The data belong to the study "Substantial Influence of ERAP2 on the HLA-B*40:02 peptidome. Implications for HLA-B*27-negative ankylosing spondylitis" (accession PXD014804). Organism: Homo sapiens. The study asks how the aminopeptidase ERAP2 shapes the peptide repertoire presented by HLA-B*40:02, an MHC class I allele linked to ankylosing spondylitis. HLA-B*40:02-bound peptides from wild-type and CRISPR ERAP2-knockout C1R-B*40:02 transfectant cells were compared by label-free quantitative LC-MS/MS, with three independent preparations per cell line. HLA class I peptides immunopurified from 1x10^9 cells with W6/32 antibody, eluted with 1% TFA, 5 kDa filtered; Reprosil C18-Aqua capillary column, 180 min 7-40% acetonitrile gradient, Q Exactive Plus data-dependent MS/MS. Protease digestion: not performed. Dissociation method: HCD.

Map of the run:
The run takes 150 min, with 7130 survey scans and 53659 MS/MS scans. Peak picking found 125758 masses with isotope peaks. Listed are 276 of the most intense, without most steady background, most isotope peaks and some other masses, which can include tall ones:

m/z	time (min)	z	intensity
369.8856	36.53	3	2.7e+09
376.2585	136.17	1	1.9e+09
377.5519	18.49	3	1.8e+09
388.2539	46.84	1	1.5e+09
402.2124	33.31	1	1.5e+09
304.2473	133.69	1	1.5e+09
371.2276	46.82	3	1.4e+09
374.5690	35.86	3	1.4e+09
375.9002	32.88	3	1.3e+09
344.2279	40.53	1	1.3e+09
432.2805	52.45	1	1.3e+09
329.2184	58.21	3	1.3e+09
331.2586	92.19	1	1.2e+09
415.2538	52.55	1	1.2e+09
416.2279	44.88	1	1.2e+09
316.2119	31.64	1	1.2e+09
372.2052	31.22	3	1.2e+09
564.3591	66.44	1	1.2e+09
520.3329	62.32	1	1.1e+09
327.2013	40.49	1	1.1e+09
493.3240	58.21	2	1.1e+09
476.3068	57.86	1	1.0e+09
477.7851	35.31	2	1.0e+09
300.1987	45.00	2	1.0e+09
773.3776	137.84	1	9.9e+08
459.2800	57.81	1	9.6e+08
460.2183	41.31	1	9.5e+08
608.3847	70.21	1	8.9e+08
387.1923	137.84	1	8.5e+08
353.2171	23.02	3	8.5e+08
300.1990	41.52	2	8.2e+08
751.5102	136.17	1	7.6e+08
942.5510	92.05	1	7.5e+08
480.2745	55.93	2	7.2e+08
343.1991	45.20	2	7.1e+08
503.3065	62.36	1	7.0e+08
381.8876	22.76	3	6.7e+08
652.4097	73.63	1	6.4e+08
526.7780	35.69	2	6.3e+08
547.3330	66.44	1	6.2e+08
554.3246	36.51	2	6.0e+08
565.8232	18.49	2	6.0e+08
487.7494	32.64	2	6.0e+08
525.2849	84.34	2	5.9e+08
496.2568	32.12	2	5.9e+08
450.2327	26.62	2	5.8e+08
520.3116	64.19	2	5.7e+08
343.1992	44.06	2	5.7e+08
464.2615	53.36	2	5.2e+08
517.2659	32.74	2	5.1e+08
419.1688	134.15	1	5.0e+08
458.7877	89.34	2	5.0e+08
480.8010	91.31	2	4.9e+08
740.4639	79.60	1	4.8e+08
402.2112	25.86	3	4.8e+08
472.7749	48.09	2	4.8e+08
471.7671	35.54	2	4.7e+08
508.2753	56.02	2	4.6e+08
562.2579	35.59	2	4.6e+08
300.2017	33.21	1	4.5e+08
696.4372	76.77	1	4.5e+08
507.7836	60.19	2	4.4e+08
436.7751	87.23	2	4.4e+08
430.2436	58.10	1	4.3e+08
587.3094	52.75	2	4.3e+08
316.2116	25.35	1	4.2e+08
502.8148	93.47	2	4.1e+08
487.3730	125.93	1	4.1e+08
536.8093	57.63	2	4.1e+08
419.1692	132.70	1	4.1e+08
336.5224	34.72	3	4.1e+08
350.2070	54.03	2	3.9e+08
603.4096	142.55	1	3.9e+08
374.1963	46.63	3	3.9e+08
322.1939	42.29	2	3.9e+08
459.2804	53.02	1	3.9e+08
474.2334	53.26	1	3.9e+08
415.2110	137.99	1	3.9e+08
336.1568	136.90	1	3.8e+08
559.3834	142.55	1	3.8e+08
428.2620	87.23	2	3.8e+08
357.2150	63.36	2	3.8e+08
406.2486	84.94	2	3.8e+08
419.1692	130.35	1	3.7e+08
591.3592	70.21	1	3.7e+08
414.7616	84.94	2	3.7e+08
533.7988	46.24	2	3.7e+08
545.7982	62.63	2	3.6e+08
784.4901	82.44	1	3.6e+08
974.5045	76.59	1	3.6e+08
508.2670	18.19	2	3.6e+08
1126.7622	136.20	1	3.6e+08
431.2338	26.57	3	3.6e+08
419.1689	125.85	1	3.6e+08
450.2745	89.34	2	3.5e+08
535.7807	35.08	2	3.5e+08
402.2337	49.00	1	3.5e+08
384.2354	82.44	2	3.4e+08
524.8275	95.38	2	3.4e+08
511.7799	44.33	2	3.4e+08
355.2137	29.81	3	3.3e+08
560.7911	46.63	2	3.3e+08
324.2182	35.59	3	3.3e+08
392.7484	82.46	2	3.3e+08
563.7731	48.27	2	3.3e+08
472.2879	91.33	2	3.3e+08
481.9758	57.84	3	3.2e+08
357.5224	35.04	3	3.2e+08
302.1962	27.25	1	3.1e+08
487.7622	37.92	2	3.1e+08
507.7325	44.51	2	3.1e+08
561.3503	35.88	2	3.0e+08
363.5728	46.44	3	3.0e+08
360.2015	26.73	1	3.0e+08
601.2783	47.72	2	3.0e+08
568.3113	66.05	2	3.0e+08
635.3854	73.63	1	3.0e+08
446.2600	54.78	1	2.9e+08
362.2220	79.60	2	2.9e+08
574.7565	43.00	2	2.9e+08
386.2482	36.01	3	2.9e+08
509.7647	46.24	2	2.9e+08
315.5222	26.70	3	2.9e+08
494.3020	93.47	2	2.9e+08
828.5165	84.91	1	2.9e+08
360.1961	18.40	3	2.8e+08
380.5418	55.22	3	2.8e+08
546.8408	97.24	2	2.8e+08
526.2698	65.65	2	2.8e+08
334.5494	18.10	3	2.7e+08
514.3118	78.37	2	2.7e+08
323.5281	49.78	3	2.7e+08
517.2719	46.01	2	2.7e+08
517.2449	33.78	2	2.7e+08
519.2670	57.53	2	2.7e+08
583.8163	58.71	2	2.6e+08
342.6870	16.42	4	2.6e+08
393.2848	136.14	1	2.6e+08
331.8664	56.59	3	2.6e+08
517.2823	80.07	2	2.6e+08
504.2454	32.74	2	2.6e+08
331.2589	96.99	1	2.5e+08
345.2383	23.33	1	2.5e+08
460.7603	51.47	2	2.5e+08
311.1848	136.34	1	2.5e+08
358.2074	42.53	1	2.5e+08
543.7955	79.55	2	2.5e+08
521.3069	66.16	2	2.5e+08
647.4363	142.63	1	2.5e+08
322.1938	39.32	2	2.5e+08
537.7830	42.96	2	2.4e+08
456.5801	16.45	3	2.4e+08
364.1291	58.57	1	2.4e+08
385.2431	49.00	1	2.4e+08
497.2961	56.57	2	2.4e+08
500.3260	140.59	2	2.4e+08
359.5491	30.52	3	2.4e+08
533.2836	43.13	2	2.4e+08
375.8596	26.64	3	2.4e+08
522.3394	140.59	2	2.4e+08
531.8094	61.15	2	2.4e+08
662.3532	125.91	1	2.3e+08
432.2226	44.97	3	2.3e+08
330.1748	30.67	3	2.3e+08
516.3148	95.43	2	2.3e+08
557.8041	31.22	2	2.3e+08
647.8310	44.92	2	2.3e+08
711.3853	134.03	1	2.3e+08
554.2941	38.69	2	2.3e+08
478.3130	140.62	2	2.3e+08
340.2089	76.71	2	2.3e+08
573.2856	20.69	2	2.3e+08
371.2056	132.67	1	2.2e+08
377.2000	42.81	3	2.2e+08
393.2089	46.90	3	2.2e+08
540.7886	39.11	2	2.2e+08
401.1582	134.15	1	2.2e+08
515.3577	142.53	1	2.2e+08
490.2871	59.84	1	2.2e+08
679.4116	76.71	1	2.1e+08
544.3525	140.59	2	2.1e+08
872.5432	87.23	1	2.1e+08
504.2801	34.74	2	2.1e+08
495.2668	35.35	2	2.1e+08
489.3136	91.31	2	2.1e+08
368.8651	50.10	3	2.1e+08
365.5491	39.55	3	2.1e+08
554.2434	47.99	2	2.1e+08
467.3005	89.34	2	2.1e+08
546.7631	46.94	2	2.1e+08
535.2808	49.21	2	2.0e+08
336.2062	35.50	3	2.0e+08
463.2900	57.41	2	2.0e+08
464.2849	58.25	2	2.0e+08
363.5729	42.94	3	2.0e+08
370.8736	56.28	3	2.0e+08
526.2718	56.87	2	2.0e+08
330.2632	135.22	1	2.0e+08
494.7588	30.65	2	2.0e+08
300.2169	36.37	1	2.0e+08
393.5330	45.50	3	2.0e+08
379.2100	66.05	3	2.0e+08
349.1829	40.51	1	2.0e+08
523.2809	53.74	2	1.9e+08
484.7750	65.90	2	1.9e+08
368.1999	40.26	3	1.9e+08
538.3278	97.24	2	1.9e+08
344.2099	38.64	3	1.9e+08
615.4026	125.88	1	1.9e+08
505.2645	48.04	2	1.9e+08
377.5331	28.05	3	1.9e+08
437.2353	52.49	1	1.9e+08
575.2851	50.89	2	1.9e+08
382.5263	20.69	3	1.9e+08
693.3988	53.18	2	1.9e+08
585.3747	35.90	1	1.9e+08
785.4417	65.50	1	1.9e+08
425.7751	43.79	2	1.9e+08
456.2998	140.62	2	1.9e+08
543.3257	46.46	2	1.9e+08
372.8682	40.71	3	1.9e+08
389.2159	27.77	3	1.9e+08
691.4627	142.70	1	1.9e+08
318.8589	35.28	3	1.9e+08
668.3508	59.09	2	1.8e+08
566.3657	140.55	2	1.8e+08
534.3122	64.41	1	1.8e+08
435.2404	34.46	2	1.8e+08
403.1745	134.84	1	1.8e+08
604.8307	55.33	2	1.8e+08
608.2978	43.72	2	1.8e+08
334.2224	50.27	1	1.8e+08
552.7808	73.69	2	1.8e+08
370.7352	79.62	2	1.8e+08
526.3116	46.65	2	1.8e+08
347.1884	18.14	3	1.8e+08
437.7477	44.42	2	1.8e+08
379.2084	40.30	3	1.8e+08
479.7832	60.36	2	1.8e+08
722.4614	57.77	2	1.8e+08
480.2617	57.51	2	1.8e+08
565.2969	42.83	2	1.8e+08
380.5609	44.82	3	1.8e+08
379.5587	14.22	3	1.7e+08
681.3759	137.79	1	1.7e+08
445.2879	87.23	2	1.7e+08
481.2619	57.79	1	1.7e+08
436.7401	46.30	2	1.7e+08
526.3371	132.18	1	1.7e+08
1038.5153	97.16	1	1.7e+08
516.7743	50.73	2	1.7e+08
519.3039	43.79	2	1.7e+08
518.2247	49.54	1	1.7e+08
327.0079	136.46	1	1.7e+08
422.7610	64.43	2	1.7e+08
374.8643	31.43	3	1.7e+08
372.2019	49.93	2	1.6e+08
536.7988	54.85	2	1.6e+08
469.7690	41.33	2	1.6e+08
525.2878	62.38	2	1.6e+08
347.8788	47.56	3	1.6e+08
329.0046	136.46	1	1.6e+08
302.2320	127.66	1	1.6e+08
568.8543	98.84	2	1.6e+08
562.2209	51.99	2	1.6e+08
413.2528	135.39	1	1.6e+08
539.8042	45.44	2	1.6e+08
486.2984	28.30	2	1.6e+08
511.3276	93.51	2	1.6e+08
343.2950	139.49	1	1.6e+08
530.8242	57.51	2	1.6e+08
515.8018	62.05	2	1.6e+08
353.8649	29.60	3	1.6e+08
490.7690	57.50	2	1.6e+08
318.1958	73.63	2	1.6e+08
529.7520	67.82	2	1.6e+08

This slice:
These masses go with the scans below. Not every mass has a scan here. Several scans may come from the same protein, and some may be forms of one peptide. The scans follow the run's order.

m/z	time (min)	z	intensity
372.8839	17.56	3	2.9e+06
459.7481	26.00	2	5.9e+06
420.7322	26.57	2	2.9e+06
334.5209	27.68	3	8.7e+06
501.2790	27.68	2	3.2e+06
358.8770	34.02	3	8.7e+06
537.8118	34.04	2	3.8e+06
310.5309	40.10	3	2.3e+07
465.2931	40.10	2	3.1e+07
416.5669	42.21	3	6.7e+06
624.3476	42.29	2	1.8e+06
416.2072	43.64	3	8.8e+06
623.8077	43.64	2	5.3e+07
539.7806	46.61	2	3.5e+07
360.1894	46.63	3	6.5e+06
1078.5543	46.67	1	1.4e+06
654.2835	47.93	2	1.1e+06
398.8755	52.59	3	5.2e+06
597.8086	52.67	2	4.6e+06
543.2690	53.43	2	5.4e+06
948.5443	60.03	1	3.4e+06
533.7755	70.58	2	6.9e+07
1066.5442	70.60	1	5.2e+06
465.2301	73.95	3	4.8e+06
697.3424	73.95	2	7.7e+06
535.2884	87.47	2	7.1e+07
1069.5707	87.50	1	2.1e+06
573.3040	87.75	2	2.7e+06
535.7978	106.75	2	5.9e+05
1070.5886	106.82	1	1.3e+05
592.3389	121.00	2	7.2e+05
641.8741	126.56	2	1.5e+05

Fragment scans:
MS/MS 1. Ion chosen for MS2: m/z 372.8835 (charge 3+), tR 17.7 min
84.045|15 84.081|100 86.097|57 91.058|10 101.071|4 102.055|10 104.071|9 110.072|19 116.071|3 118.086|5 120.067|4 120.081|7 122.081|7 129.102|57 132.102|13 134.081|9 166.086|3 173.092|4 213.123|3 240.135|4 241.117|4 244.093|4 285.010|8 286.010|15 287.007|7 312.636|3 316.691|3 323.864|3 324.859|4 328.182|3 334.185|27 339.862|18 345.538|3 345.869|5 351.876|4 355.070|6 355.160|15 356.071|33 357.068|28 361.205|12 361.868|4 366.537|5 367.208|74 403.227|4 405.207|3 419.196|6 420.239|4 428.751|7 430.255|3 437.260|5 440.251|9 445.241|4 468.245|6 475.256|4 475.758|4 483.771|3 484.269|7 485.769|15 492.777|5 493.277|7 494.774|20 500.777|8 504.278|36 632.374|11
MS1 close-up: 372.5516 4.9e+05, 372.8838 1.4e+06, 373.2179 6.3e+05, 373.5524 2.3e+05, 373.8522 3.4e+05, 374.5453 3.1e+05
Potential peptides:
1) KENIKTREV, probability 99%
Fragment matches: immonium E-18 84.045, immonium K-17 84.081, immonium L/I 86.097, immonium E 102.055, y1 118.086, b2-18 240.135, b2-17 241.117, y5^2 316.691, b3-17 355.160, precursor-17^3 367.208, y3 403.227, y7^2 430.255, b4-17 468.245, y8-18^2 485.769, y8^2 494.774, y4 504.278, y5 632.374

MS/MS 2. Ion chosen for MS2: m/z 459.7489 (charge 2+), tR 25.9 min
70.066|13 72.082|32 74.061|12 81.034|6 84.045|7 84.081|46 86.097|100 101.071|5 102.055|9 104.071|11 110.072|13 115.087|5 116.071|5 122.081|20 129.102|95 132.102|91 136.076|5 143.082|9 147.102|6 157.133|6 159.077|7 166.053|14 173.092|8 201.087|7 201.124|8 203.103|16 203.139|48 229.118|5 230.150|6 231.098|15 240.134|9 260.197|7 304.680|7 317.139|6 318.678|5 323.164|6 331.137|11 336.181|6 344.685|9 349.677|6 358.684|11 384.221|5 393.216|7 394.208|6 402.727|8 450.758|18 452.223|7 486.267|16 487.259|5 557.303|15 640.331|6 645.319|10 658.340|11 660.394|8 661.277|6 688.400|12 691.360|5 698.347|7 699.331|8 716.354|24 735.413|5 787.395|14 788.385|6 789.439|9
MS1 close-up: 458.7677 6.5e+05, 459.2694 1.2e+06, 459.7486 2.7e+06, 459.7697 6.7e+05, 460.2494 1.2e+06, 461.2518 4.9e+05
Potential peptides:
1) TEKQSAAAL, probability 99%
Fragment matches: a1 74.061, immonium E-18 84.045, immonium K-17 84.081, immonium L/I 86.097, immonium Q 101.071, immonium E 102.055, int(AA-28) 115.087, y1 132.102, int(AA) 143.082, int(SA) 159.077, a2 203.103, y2 203.139, b2 231.098, b6^2 323.164, b7-18^2 349.677, b7^2 358.684, b6 645.319, y7 688.400, b7-18 698.347, b7-17 699.331, b7 716.354, b8 787.395

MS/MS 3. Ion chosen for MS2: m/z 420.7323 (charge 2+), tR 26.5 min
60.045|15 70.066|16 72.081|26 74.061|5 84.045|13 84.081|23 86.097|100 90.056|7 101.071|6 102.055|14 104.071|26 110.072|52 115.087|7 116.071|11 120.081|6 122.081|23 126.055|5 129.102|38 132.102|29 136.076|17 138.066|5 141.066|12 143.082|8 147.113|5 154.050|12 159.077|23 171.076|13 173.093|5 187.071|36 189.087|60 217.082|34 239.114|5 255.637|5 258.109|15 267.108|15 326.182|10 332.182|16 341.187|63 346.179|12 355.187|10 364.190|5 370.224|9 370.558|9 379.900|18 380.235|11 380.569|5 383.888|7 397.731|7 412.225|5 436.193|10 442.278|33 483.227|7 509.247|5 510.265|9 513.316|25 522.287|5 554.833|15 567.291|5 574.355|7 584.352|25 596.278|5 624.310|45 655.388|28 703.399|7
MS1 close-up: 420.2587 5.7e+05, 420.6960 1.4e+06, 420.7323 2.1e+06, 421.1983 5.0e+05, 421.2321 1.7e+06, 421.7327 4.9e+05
Potential peptides:
1) HEGKGSIL, probability 95%
Fragment matches: immonium S 60.045, immonium E-18 84.045, immonium K-17 84.081, immonium L/I 86.097, immonium E 102.055, immonium H 110.072, y1 132.102, a2 239.114, b2 267.108, b7-18^2 346.179, b7^2 355.187, b5 509.247, y6 574.355, b6 596.278, y7 703.399

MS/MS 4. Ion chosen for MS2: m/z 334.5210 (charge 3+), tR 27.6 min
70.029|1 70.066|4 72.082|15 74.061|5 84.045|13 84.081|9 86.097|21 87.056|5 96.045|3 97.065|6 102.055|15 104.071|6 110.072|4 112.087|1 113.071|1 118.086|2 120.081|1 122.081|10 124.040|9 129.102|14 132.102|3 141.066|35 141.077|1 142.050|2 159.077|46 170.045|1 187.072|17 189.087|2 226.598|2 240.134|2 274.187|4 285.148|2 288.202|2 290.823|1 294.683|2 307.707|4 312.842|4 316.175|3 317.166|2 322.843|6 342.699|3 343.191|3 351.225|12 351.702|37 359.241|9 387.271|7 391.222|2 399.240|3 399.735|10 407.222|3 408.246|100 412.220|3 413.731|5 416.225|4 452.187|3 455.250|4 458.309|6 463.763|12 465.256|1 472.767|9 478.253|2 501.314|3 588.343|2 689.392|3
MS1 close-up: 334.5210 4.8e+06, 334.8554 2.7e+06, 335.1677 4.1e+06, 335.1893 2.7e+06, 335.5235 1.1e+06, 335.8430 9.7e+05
Potential peptides:
1) GENSRVARL, probability 99%
Fragment matches: immonium V 72.082, immonium E-18 84.045, immonium L/I 86.097, immonium N 87.056, immonium E 102.055, immonium R-17 112.087, y1 132.102, a2 159.077, b2 187.072, y2 288.202, y5^2 307.707, y6^2 351.225, y3 359.241, y7-18^2 399.240, y7-17^2 399.735, y7^2 408.246, y4 458.309, y8-18^2 463.763, y8^2 472.767

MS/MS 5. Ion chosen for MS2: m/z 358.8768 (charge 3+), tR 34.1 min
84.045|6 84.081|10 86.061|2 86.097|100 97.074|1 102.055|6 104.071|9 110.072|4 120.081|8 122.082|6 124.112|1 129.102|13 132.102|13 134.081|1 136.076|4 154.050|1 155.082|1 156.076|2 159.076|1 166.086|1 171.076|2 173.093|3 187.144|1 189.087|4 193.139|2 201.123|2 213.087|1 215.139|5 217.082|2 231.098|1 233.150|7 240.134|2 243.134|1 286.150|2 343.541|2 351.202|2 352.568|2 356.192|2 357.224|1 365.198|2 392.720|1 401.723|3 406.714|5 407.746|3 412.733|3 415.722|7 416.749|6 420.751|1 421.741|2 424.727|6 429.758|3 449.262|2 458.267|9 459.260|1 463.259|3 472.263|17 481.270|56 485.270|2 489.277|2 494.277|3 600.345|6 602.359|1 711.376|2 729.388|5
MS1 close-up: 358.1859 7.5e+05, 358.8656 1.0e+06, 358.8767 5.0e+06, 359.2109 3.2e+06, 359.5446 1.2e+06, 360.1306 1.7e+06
Potential peptides:
1) IERVSKETL, probability 99%
Fragment matches: immonium E-18 84.045, immonium K-17 84.081, immonium L/I 86.097, immonium E 102.055, y1 132.102, int(ET-18) 213.087, a2 215.139, int(ET) 231.098, y2 233.150, b2 243.134, int(ER) 286.150, y7-18^2 407.746, b7-18^2 412.733, y7^2 416.749, b7^2 421.741, b8-18^2 463.259, b8^2 472.263, y8^2 481.270

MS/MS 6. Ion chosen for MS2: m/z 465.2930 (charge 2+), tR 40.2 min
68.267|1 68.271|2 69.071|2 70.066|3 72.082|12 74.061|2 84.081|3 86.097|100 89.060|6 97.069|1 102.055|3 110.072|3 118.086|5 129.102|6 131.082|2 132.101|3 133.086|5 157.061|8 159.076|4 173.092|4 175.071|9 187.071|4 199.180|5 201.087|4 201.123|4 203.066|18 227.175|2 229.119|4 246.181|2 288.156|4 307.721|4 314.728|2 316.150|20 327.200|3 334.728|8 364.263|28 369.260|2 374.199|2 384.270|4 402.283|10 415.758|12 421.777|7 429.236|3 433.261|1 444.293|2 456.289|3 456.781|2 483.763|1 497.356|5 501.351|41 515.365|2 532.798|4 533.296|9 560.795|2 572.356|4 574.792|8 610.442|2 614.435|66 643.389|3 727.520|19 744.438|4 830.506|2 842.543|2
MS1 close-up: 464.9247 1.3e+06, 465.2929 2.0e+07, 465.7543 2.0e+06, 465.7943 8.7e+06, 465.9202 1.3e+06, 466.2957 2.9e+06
Potential peptides:
1) SDILVRKV, probability 99%
Fragment matches: immonium V 72.082, immonium K-17 84.081, immonium L/I 86.097, y1 118.086, a2 175.071, int(IL-28) 199.180, int(DI-28) 201.123, b2 203.066, int(IL) 227.175, int(DI) 229.119, y2 246.181, a3 288.156, y5^2 307.721, b3 316.150, y6^2 364.263, int(LVR) 369.260, y3-18 384.270, y3 402.283, y7^2 421.777, b4 429.236, precursor-18^2 456.289, precursor-17^2 456.781, int(LVRK) 497.356, y4 501.351, y5 614.435, y6 727.520, y7 842.543

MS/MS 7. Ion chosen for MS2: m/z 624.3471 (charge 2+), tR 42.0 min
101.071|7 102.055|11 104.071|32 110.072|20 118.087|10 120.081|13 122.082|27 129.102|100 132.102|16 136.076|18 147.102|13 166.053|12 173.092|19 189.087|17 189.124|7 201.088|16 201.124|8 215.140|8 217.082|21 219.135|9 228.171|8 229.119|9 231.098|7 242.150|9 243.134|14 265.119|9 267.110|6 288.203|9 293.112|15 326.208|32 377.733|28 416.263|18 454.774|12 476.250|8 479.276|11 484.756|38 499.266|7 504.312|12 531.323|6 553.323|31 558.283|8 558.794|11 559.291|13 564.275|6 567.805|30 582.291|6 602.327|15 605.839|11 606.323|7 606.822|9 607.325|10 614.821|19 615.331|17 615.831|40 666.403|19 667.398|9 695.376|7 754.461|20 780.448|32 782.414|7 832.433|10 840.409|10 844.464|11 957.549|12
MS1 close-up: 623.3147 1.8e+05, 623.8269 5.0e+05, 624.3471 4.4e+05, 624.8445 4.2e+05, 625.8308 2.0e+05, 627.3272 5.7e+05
Potential peptides:
1) [Gln->pyro-Glu]-QEVKNLHQRL, probability 99%
Fragment matches: immonium Q 101.071, immonium E 102.055, immonium H 110.072, y1 132.102, y2 288.203, y3 416.263, y7^2 454.774, y8^2 504.312, y4 553.323, b9^2 558.794, b9^2 iso1 559.291, b5-18 564.275, b5 582.291, precursor-18^2 615.331, precursor-17^2 615.831, y5 666.403, b6 695.376, y6 780.448, b7 832.433

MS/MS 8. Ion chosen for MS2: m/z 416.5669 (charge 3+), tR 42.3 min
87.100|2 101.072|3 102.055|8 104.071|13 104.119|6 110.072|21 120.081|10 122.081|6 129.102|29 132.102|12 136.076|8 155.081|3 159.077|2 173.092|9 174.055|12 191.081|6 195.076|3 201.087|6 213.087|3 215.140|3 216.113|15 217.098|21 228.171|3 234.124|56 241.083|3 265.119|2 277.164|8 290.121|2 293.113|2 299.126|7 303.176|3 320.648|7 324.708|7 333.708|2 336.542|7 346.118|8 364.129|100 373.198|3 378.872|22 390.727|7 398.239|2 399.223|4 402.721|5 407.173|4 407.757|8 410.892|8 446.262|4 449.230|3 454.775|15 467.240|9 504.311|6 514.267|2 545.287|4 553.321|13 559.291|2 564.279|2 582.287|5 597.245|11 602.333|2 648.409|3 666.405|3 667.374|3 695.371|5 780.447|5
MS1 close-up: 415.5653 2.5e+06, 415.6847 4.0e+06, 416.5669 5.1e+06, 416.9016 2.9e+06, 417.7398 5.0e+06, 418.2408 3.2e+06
Same neutral mass as scan 7, in a different charge state and at about the same time. The peaks in common include that scan's b5, b6, y1, y4, y5, y6, y7^2 and y8^2.
Potential peptides:
1) [Gln->pyro-Glu]-QEVKNLHQRL, probability 99%
Fragment matches: immonium Q 101.072, immonium E 102.055, immonium H 110.072, y1 132.102, a2 213.087, b2 241.083, y4^2 277.164, y5^2 333.708, y8^3 336.542, y6^2 390.727, precursor-17^3 410.892, y7-17^2 446.262, y7^2 454.775, y8^2 504.311, y4 553.321, b5-18 564.279, b5 582.287, y5 666.405, a6 667.374, b6 695.371, y6 780.447

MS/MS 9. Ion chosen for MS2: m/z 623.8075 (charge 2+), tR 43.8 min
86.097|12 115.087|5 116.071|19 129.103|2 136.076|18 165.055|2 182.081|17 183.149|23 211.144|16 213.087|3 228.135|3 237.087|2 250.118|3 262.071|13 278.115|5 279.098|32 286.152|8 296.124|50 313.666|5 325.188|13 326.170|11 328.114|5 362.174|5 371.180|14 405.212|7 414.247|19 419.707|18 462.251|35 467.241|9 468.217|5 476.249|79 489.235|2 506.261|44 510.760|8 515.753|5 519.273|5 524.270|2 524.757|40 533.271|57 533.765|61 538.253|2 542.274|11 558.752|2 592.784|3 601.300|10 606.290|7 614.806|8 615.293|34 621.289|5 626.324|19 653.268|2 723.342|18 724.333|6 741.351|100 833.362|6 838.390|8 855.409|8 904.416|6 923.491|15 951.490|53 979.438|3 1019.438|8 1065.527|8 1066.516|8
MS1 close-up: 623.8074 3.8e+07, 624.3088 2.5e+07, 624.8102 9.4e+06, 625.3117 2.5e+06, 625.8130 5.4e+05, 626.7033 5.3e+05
Potential peptides:
1) REKPDDPLNY, probability 99%
Fragment matches: immonium L/I 86.097, immonium Y 136.076, y1 182.081, int(PL-28) 183.149, int(PL) 211.144, int(PD) 213.087, int(LN) 228.135, y2-18 278.115, y2-17 279.098, b2 286.152, y2 296.124, b5^2 313.666, int(PLN) 325.188, int(DPL) 326.170, int(PDD) 328.114, b6-18^2 362.174, b6^2 371.180, b3 414.247, b7^2 419.707, b8-18^2 467.241, b8^2 476.249, y4-17 489.235, y4 506.261, b9-18^2 524.270, b9-17^2 524.757, b9^2 533.271, int(PDDPL) 538.253, precursor-18^2 614.806, precursor-17^2 615.293, y5 621.289, b5 626.324, b6-18 723.342, b6-17 724.333, b6 741.351, y7 833.362, a8 923.491, b8 951.490, b9 1065.527

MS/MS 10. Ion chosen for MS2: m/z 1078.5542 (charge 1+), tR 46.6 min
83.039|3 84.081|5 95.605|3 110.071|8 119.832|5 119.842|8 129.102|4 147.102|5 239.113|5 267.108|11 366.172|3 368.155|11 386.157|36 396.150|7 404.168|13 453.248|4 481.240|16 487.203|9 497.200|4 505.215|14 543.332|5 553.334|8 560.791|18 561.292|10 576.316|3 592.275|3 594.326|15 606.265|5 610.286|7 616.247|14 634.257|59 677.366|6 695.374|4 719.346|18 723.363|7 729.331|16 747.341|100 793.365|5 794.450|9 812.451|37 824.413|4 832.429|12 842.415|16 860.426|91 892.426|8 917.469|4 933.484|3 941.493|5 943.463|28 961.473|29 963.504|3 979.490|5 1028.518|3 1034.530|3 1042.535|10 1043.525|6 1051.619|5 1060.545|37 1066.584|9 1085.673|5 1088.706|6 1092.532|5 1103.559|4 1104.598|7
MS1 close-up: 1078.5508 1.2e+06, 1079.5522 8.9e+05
Potential peptides:
1) HEHTEILTV, probability 99%
Fragment matches: immonium H 110.071, a2 239.113, b2 267.108, int(EHT) 368.155, b3 404.168, int(HTEI) 481.240, b4-18 487.203, int(EHTE) 497.200, b4 505.215, a5 606.265, b5-18 616.247, b5 634.257, a6 719.346, b6-18 729.331, b6 747.341, y7 812.451, a7 832.429, b7-18 842.415, b7 860.426, a8 933.484, y8 941.493, b8-18 943.463, b8 961.473, precursor-18 1060.545

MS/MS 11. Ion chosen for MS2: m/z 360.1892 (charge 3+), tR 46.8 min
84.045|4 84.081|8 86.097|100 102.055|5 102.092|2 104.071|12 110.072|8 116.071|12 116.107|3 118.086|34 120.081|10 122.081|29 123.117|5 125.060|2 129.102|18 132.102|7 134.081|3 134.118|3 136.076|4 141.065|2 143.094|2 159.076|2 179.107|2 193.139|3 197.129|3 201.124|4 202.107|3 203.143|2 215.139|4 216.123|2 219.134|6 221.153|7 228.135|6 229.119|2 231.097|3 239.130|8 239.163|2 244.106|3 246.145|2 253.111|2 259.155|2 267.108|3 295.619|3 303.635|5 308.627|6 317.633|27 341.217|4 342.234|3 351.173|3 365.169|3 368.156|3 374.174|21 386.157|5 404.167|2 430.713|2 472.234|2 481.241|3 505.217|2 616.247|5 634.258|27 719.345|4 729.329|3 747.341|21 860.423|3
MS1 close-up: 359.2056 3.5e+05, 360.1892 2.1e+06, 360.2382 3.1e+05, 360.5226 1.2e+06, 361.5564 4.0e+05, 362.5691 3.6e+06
The same neutral mass as scan 10, in a different charge state and at about the same time. Recurring here: that scan's b2, b3, b4, b5, b6 and b7.
Potential peptides:
1) HEHTEILTV, probability 99%
Fragment matches: immonium E-18 84.045, immonium L/I 86.097, immonium E 102.055, immonium H 110.072, y1 118.086, int(LT-18) 197.129, y2-18 201.124, int(LT) 215.139, y2 219.134, int(TE) 231.097, b4-18^2 244.106, b4^2 253.111, b2 267.108, b5-18^2 308.627, b5^2 317.633, b6-18^2 365.169, int(EHT) 368.156, b6^2 374.174, b3-18 386.157, b3 404.167, b7^2 430.713, b8-18^2 472.234, b8^2 481.241, b4 505.217, b5-18 616.247, b5 634.258, a6 719.345, b6-18 729.329, b6 747.341, b7 860.423

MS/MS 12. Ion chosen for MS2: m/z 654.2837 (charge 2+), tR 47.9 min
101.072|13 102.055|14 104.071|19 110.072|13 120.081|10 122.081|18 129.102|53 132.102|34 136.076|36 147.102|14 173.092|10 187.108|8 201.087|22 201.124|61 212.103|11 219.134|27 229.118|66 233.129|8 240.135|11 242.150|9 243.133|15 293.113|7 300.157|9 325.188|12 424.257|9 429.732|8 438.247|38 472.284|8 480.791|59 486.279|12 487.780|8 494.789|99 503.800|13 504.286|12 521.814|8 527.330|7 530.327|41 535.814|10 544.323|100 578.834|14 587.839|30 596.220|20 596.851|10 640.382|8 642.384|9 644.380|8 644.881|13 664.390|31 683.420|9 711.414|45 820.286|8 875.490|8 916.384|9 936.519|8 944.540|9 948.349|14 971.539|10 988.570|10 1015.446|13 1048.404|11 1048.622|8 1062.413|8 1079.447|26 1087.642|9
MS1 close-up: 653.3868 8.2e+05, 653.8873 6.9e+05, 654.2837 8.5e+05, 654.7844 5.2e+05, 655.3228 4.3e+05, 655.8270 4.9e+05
Potential peptides:
1) VEYDADHM[Oxidation]AQL, probability 90%
Fragment matches: immonium Q 101.072, immonium E 102.055, immonium H 110.072, y1 132.102, immonium Y 136.076, a2 201.124, b2 229.118, y2-18 242.150, y2-17 243.133, y8 916.384, y9-64 1015.446, b9 1048.404, y9-17 1062.413, y9 1079.447
Likely interfering peptide: KELRHPNIVSL, charge 2, m/z 653.39; its peaks: y2 219.134, b4 527.330, y6 642.384, b5 664.390, b7 875.490, b8 988.570, y9 1048.622, b9 1087.642

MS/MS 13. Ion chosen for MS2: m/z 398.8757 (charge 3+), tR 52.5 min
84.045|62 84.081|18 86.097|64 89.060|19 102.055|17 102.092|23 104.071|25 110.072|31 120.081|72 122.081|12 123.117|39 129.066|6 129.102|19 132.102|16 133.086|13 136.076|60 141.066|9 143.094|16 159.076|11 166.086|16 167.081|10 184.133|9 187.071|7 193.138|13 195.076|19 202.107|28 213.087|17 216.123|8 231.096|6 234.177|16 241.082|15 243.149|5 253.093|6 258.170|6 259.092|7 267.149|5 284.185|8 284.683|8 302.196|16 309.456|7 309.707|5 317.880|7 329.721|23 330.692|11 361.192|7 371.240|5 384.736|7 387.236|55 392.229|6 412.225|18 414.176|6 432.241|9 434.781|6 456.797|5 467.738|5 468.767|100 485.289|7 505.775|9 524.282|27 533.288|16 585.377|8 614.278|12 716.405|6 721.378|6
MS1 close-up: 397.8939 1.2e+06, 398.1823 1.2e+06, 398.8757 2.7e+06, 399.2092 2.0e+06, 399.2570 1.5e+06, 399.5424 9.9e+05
Potential peptides:
1) EEYDRLRTL, probability 99%
Fragment matches: immonium E-18 84.045, immonium L/I 86.097, a1 102.055, y1 132.102, immonium Y 136.076, a2 231.096, b2-18 241.082, b2 259.092, y5^2 329.721, y3-18 371.240, y6^2 387.236, y7^2 468.767, y8-18^2 524.282, y8^2 533.288

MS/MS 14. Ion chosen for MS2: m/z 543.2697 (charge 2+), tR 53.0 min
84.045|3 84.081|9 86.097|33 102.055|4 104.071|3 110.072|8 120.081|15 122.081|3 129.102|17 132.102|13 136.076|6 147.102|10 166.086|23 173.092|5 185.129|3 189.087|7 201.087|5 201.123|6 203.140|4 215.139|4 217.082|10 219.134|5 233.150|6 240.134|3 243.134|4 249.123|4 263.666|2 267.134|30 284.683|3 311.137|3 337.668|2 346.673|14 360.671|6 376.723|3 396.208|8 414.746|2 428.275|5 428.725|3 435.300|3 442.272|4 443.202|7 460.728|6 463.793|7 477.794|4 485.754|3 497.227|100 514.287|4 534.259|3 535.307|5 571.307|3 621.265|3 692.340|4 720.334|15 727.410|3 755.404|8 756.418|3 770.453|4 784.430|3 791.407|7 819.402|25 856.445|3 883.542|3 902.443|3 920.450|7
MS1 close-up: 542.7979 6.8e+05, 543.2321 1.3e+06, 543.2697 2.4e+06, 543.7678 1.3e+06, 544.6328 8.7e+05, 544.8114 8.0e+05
Potential peptides:
1) SETRM[Oxidation]VVTF, probability 99%
Fragment matches: immonium E-18 84.045, immonium E 102.055, immonium F 120.081, y1 166.086, a2 189.087, b2 217.082, y2-18 249.123, y2 267.134, b5^2 311.137, b6^2 360.671, b8^2 460.728, precursor-18^2 534.259, b5 621.265, a6 692.340, b6 720.334, b7-64 755.404, a7 791.407, b7 819.402, b8-18 902.443, b8 920.450

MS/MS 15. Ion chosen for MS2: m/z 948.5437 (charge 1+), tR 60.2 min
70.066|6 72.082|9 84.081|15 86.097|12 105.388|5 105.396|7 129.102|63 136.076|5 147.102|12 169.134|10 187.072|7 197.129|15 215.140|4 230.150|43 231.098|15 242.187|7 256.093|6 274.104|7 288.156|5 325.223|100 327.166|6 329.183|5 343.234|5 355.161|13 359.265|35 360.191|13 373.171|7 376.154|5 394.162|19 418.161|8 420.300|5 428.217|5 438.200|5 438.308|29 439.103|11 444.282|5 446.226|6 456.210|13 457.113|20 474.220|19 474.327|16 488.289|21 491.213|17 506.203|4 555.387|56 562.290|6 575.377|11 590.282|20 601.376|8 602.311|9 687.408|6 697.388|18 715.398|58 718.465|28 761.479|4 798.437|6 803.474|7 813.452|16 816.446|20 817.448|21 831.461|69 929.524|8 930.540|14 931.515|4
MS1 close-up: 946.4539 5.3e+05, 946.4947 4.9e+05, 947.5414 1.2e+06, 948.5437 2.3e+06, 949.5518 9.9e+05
Potential peptides:
1) TEYPVKIV, probability 99%
Fragment matches: immonium P 70.066, immonium V 72.082, immonium K-17 84.081, immonium L/I 86.097, immonium Y 136.076, b2 231.098, int(PVK) 325.223, y3 359.265, int(YPV) 360.191, b3 394.162, int(PVKI) 438.308, int(YPVK) 488.289, b4 491.213, y5 555.387, a5 562.290, b5 590.282, b7-18 813.452, b7 831.461, precursor-17 931.515
Likely interfering peptide: GESVTKLTL, charge 1, m/z 947.54; its peaks: b2 187.072, b3 274.104, b4 373.171, b5 474.220, y4 474.327, y5 575.377, b6 602.311, b7 715.398, y7 761.479, b8 816.446

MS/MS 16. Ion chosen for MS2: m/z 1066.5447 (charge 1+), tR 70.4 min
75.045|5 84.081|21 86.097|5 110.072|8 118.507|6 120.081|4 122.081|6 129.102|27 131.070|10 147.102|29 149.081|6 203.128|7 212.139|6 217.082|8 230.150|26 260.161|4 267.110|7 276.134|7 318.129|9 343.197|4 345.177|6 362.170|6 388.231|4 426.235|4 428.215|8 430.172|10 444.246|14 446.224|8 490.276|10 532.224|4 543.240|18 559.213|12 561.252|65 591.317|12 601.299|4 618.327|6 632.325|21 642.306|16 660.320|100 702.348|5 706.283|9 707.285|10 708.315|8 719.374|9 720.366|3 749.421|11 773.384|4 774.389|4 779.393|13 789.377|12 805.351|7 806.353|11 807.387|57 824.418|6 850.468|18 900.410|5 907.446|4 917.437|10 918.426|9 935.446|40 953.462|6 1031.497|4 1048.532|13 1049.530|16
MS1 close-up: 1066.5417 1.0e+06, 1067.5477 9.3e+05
Potential peptides:
1) SETKDVFQL, probability 99%
Fragment matches: immonium K-17 84.081, immonium L/I 86.097, immonium F 120.081, int(TK-18) 212.139, b2 217.082, int(TK) 230.150, y2 260.161, int(FQ) 276.134, b3 318.129, int(KDV) 343.197, int(TKD) 345.177, int(DVF) 362.170, b4-18 428.215, int(TKDV) 444.246, b4 446.224, b5-18 543.240, b5 561.252, a6 632.325, b6-18 642.306, b6 660.320, y6 749.421, a7 779.393, b7-18 789.377, b7 807.387, y7 850.468, a8 907.446, b8-18 917.437, b8-17 918.426, b8 935.446, precursor-18 1048.532, precursor-18 iso1 1049.530

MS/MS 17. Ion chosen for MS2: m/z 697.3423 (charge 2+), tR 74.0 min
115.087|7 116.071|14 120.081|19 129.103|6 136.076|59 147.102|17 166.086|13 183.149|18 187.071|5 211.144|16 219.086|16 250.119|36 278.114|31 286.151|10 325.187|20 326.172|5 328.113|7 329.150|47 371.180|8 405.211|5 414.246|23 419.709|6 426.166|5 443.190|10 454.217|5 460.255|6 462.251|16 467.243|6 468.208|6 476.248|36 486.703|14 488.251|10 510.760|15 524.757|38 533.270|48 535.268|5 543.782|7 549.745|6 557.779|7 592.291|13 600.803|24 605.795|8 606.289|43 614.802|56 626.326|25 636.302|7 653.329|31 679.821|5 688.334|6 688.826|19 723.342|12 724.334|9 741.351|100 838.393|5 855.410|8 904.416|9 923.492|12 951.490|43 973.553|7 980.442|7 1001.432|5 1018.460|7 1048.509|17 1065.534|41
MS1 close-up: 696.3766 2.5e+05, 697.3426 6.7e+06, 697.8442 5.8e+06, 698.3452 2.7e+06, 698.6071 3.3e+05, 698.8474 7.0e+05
Against scan 9, this peptide measures about 147.07 Da heavier. Recurring here: scan 9's b5, b6, b6^2, b7^2, b8, b8^2, b9 and b9^2. Shifted by that mass: scan 9's y1 to 329.150 (y2 here), y2 to 443.190 (y3 here), y4 to 653.329 (y5 here), y7 to 980.442 (y8 here).
Potential peptides:
1) REKPDDPLNYF, probability 99%
Fragment matches: immonium F 120.081, immonium Y 136.076, y1 166.086, int(PL-28) 183.149, int(PL) 211.144, int(NY-28) 250.119, int(NY) 278.114, b2 286.151, int(PLN) 325.187, int(DPL) 326.172, int(PDD) 328.113, y2 329.150, b6^2 371.180, b3 414.246, b7^2 419.709, y3-17 426.166, y3 443.190, b8-18^2 467.243, b8^2 476.248, int(PLNY) 488.251, b9-17^2 524.757, b9^2 533.270, b10-18^2 605.795, b10-17^2 606.289, b10^2 614.802, b5 626.326, y5-17 636.302, y5 653.329, precursor-18^2 688.334, precursor-17^2 688.826, b6-18 723.342, b6 741.351, a8 923.492, b8 951.490, y8 980.442, b9-17 1048.509, b9 1065.534

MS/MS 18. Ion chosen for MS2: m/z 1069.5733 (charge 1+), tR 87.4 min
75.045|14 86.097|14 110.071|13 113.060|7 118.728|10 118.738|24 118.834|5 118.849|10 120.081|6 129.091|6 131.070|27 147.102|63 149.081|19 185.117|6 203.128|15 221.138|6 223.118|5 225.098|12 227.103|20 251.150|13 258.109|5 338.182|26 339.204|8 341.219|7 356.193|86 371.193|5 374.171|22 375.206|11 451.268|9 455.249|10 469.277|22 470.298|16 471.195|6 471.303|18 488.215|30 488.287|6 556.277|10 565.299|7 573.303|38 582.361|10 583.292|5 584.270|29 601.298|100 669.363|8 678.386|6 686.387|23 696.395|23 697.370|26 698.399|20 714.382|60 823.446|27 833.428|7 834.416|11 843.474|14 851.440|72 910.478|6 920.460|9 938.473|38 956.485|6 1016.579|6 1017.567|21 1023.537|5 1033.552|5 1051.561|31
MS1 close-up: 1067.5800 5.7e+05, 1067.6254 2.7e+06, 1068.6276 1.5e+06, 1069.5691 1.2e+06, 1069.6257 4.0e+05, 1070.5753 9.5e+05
Potential peptides:
1) PEFNLIHSL, probability 99%
Fragment matches: immonium L/I 86.097, immonium H 110.071, immonium F 120.081, int(HS) 225.098, b2 227.103, int(IH) 251.150, y3-18 338.182, int(NLI) 341.219, y3 356.193, b3 374.171, int(FNL) 375.206, y4-18 451.268, y4 469.277, b4 488.215, int(FNLI) 488.287, a5 573.303, y5 582.361, b5-18 583.292, b5-17 584.270, b5 601.298, a6 686.387, b6 714.382, a7 823.446, b7-18 833.428, b7-17 834.416, y7 843.474, b7 851.440, a8 910.478, b8-18 920.460, b8 938.473, precursor-18 1051.561

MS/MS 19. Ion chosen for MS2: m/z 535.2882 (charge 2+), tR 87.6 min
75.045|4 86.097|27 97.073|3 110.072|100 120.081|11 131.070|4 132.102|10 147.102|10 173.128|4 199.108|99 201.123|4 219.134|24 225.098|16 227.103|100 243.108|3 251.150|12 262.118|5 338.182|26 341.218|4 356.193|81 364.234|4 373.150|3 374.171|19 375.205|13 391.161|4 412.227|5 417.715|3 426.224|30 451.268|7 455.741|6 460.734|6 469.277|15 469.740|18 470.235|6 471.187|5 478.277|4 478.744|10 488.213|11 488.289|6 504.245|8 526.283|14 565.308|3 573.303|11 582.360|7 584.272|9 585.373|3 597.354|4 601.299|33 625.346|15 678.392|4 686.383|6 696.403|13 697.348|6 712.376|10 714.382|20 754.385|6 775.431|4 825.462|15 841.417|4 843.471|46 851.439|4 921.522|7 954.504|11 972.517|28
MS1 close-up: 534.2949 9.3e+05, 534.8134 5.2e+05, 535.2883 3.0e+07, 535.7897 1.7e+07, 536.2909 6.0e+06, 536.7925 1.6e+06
Same neutral mass as scan 18, at another charge and at about the same time. The peaks in common include that scan's b4, b5, b6, b7, y3, y4, y5 and y7.
Potential peptides:
1) PEFNLIHSL, probability 99%
Fragment matches: immonium L/I 86.097, immonium H 110.072, immonium F 120.081, y1 132.102, a2 199.108, y2-18 201.123, y2 219.134, int(HS) 225.098, b2 227.103, int(IH) 251.150, int(FN) 262.118, y3-18 338.182, int(NLI) 341.218, y3 356.193, int(LIH) 364.234, int(EFN-18) 373.150, b3 374.171, int(FNL) 375.205, int(EFN) 391.161, b7-17^2 417.715, b7^2 426.224, y4-18 451.268, b8-18^2 460.734, y4 469.277, b8^2 469.740, b4-17 471.187, int(NLIH) 478.277, b4 488.213, int(FNLI) 488.289, int(EFNL) 504.245, precursor-18^2 526.283, a5 573.303, y5 582.360, b5-17 584.272, b5 601.299, y6-18 678.392, a6 686.383, y6 696.403, b6 714.382, y7-18 825.462, y7 843.471, b7 851.439, y8-18 954.504, y8 972.517

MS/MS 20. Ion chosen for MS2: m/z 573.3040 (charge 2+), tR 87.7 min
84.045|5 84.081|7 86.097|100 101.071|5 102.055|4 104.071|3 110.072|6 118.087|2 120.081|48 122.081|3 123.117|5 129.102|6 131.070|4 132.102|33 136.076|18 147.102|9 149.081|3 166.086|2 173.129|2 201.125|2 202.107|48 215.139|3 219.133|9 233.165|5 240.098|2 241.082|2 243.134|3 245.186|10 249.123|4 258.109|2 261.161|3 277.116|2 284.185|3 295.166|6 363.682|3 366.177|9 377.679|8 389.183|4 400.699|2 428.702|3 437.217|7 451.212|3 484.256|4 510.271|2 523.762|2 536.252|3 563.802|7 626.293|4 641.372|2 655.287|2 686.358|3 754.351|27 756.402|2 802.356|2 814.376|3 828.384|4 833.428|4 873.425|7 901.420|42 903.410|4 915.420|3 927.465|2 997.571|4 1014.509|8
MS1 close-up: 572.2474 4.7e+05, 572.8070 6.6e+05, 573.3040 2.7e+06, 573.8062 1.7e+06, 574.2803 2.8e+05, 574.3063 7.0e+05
Potential peptides:
1) VEHPYQFLL, probability 99%
Fragment matches: immonium E-18 84.045, immonium L/I 86.097, immonium Q 101.071, immonium E 102.055, immonium H 110.072, immonium F 120.081, y1 132.102, immonium Y 136.076, a2 201.125, int(FL-28) 233.165, y2 245.186, int(FL) 261.161, b3 366.177, b6^2 377.679, int(PYQ) 389.183, b7^2 451.212, int(PYQF) 536.252, b5 626.293, b6 754.351, a7 873.425, b7 901.420, b8 1014.509

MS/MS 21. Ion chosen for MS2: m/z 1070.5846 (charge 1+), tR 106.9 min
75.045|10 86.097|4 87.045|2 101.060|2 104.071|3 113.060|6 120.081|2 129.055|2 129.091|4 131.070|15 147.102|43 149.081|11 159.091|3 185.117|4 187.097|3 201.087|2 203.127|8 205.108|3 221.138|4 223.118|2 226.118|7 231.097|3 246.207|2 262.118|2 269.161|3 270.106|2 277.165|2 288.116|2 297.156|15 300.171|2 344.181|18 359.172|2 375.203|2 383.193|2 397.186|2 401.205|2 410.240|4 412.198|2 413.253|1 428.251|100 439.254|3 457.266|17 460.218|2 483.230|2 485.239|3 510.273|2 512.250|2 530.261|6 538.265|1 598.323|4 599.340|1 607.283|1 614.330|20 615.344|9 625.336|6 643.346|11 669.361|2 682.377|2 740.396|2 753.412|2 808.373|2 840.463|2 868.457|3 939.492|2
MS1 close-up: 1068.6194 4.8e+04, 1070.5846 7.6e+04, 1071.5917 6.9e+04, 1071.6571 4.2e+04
Potential peptides:
1) TELLWPGAAL, probability 99%
Fragment matches: immonium L/I 86.097, immonium W 159.091, int(PGA) 226.118, b2 231.097, int(PGAA) 297.156, int(LW) 300.171, b3 344.181, int(WPGA) 412.198, int(LLW) 413.253, y5 428.251, b4 457.266, y6 614.330, b5-18 625.336, b5 643.346, b6 740.396, a8 840.463, b8 868.457, b9 939.492

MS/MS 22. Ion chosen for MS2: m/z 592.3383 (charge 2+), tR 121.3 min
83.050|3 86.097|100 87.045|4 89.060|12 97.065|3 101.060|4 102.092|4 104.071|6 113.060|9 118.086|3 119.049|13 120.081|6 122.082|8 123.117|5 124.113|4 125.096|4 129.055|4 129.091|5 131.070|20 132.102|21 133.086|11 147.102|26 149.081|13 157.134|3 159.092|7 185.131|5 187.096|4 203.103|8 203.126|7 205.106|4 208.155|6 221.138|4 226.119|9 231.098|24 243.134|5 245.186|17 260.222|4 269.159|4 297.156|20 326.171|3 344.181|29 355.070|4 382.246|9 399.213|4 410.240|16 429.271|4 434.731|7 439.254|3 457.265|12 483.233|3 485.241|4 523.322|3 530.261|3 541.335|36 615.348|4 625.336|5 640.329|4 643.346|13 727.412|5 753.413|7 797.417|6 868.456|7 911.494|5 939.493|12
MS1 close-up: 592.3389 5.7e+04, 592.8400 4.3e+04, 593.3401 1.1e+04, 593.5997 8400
Compared with scan 21, this peptide measures about 113.08 Da heavier. Shared peaks include scan 21's b2, b3, b4, b5, b8 and b9. Moved by the same mass: scan 21's y5 to 541.335 (y6 here), y6 to 727.412 (y7 here).
Potential peptides:
1) TELLWPGAALL, probability 99%
Fragment matches: immonium L/I 86.097, y1 132.102, immonium W 159.092, a2 203.103, int(PGA) 226.119, b2 231.098, int(EL) 243.134, y2 245.186, int(PGAA) 297.156, b3-18 326.171, b3 344.181, int(PGAAL) 410.240, a4 429.271, b4-18 439.254, b4 457.265, y6 541.335, a5 615.348, b5-18 625.336, b5 643.346, y7 727.412, b7 797.417, b8 868.456, a9 911.494, b9 939.493

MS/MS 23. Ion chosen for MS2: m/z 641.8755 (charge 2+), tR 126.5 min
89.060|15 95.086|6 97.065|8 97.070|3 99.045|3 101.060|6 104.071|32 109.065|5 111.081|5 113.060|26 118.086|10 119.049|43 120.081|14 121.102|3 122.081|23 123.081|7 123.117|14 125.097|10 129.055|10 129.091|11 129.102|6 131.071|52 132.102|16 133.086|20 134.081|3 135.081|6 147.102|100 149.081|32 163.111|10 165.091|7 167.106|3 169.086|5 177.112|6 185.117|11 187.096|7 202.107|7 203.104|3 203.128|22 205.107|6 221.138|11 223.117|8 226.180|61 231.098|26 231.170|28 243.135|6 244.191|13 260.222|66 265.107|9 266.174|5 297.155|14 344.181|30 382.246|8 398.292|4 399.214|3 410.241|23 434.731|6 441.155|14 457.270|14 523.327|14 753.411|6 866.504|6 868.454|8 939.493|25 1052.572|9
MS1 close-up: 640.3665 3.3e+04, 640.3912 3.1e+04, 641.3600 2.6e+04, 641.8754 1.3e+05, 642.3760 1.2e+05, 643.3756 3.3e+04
Relative to scan 22, this peptide measures about 99.07 Da heavier. Recurring here: that scan's b2, b3, b4, b8 and b9. Shifted by that mass: scan 22's y1 to 231.170 (y2 here).
Potential peptides:
1) TELLWPGAALLV, probability 99%
Fragment matches: y1 118.086, a2 203.104, b2 231.098, y2 231.170, b3 344.181, b4 457.270, b8 868.454, b9 939.493, b10 1052.572

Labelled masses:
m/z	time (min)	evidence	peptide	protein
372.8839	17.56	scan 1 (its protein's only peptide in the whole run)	KENIKTREV	SMG7 (rests on one peptide)
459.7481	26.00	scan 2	TEKQSAAAL	NRDC
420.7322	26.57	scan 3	HEGKGSIL	NRDC
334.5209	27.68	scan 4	GENSRVARL	NRDC
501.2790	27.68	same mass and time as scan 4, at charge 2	GENSRVARL	NRDC
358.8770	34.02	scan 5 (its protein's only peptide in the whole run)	IERVSKETL	CLASP2 (rests on one peptide)
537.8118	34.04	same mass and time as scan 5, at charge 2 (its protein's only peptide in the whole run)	IERVSKETL	CLASP2 (rests on one peptide)
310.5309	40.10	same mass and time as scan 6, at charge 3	SDILVRKV	CCDC82
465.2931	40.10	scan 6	SDILVRKV	CCDC82
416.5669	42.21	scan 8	[Gln->pyro-Glu]-QEVKNLHQRL	PTPN6
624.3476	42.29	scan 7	[Gln->pyro-Glu]-QEVKNLHQRL	PTPN6
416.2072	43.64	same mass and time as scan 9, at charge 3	REKPDDPLNY	NDUFA11
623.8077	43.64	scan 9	REKPDDPLNY	NDUFA11
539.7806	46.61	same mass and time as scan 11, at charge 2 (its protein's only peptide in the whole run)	HEHTEILTV	MCTS2 (rests on one peptide)
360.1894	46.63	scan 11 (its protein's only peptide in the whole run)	HEHTEILTV	MCTS2 (rests on one peptide)
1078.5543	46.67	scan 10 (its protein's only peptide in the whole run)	HEHTEILTV	MCTS2 (rests on one peptide)
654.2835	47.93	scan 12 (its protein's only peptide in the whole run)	VEYDADHM[Oxidation]AQL	EXOC8 (rests on one peptide)
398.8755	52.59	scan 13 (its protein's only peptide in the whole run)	EEYDRLRTL	RHOG (rests on one peptide)
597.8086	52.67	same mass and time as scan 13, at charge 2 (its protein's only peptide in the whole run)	EEYDRLRTL	RHOG (rests on one peptide)
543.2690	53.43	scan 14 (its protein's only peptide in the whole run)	SETRM[Oxidation]VVTF	GTF2IRD2 (or a close relative) (rests on one peptide)
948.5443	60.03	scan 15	TEYPVKIV	NRDC
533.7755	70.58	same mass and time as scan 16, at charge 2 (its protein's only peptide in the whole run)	SETKDVFQL	MND1 (rests on one peptide)
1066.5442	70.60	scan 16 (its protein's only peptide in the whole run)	SETKDVFQL	MND1 (rests on one peptide)
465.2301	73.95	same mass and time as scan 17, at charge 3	REKPDDPLNYF	NDUFA11
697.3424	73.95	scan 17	REKPDDPLNYF	NDUFA11
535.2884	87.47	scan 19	PEFNLIHSL	PWP2
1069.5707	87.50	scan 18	PEFNLIHSL	PWP2
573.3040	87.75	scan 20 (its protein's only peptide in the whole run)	VEHPYQFLL	CCNK (rests on one peptide)
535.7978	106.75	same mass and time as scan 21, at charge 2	TELLWPGAAL	LAT2
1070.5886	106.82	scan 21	TELLWPGAAL	LAT2
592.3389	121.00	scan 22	TELLWPGAALL	LAT2
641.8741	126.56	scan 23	TELLWPGAALLV	LAT2

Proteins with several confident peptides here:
- Scans 2, 3, 4 and 15: 4 peptides of Nardilysin (NRDC, O43847). These scans cover residues 73-81, 207-215, 467-474 and 677-684 of its 1151 residues.
- Scans 9 and 17: 2 peptides of NADH dehydrogenase [ubiquinone] 1 alpha subcomplex subunit 11 (NDUFA11, Q86Y39). These scans cover residues 81-91 of its 141 residues.
- Scans 21, 22 and 23: 3 peptides of Linker for activation of T-cells family member 2 (LAT2, Q9GZY6). These scans cover residues 5-16 of its 243 residues.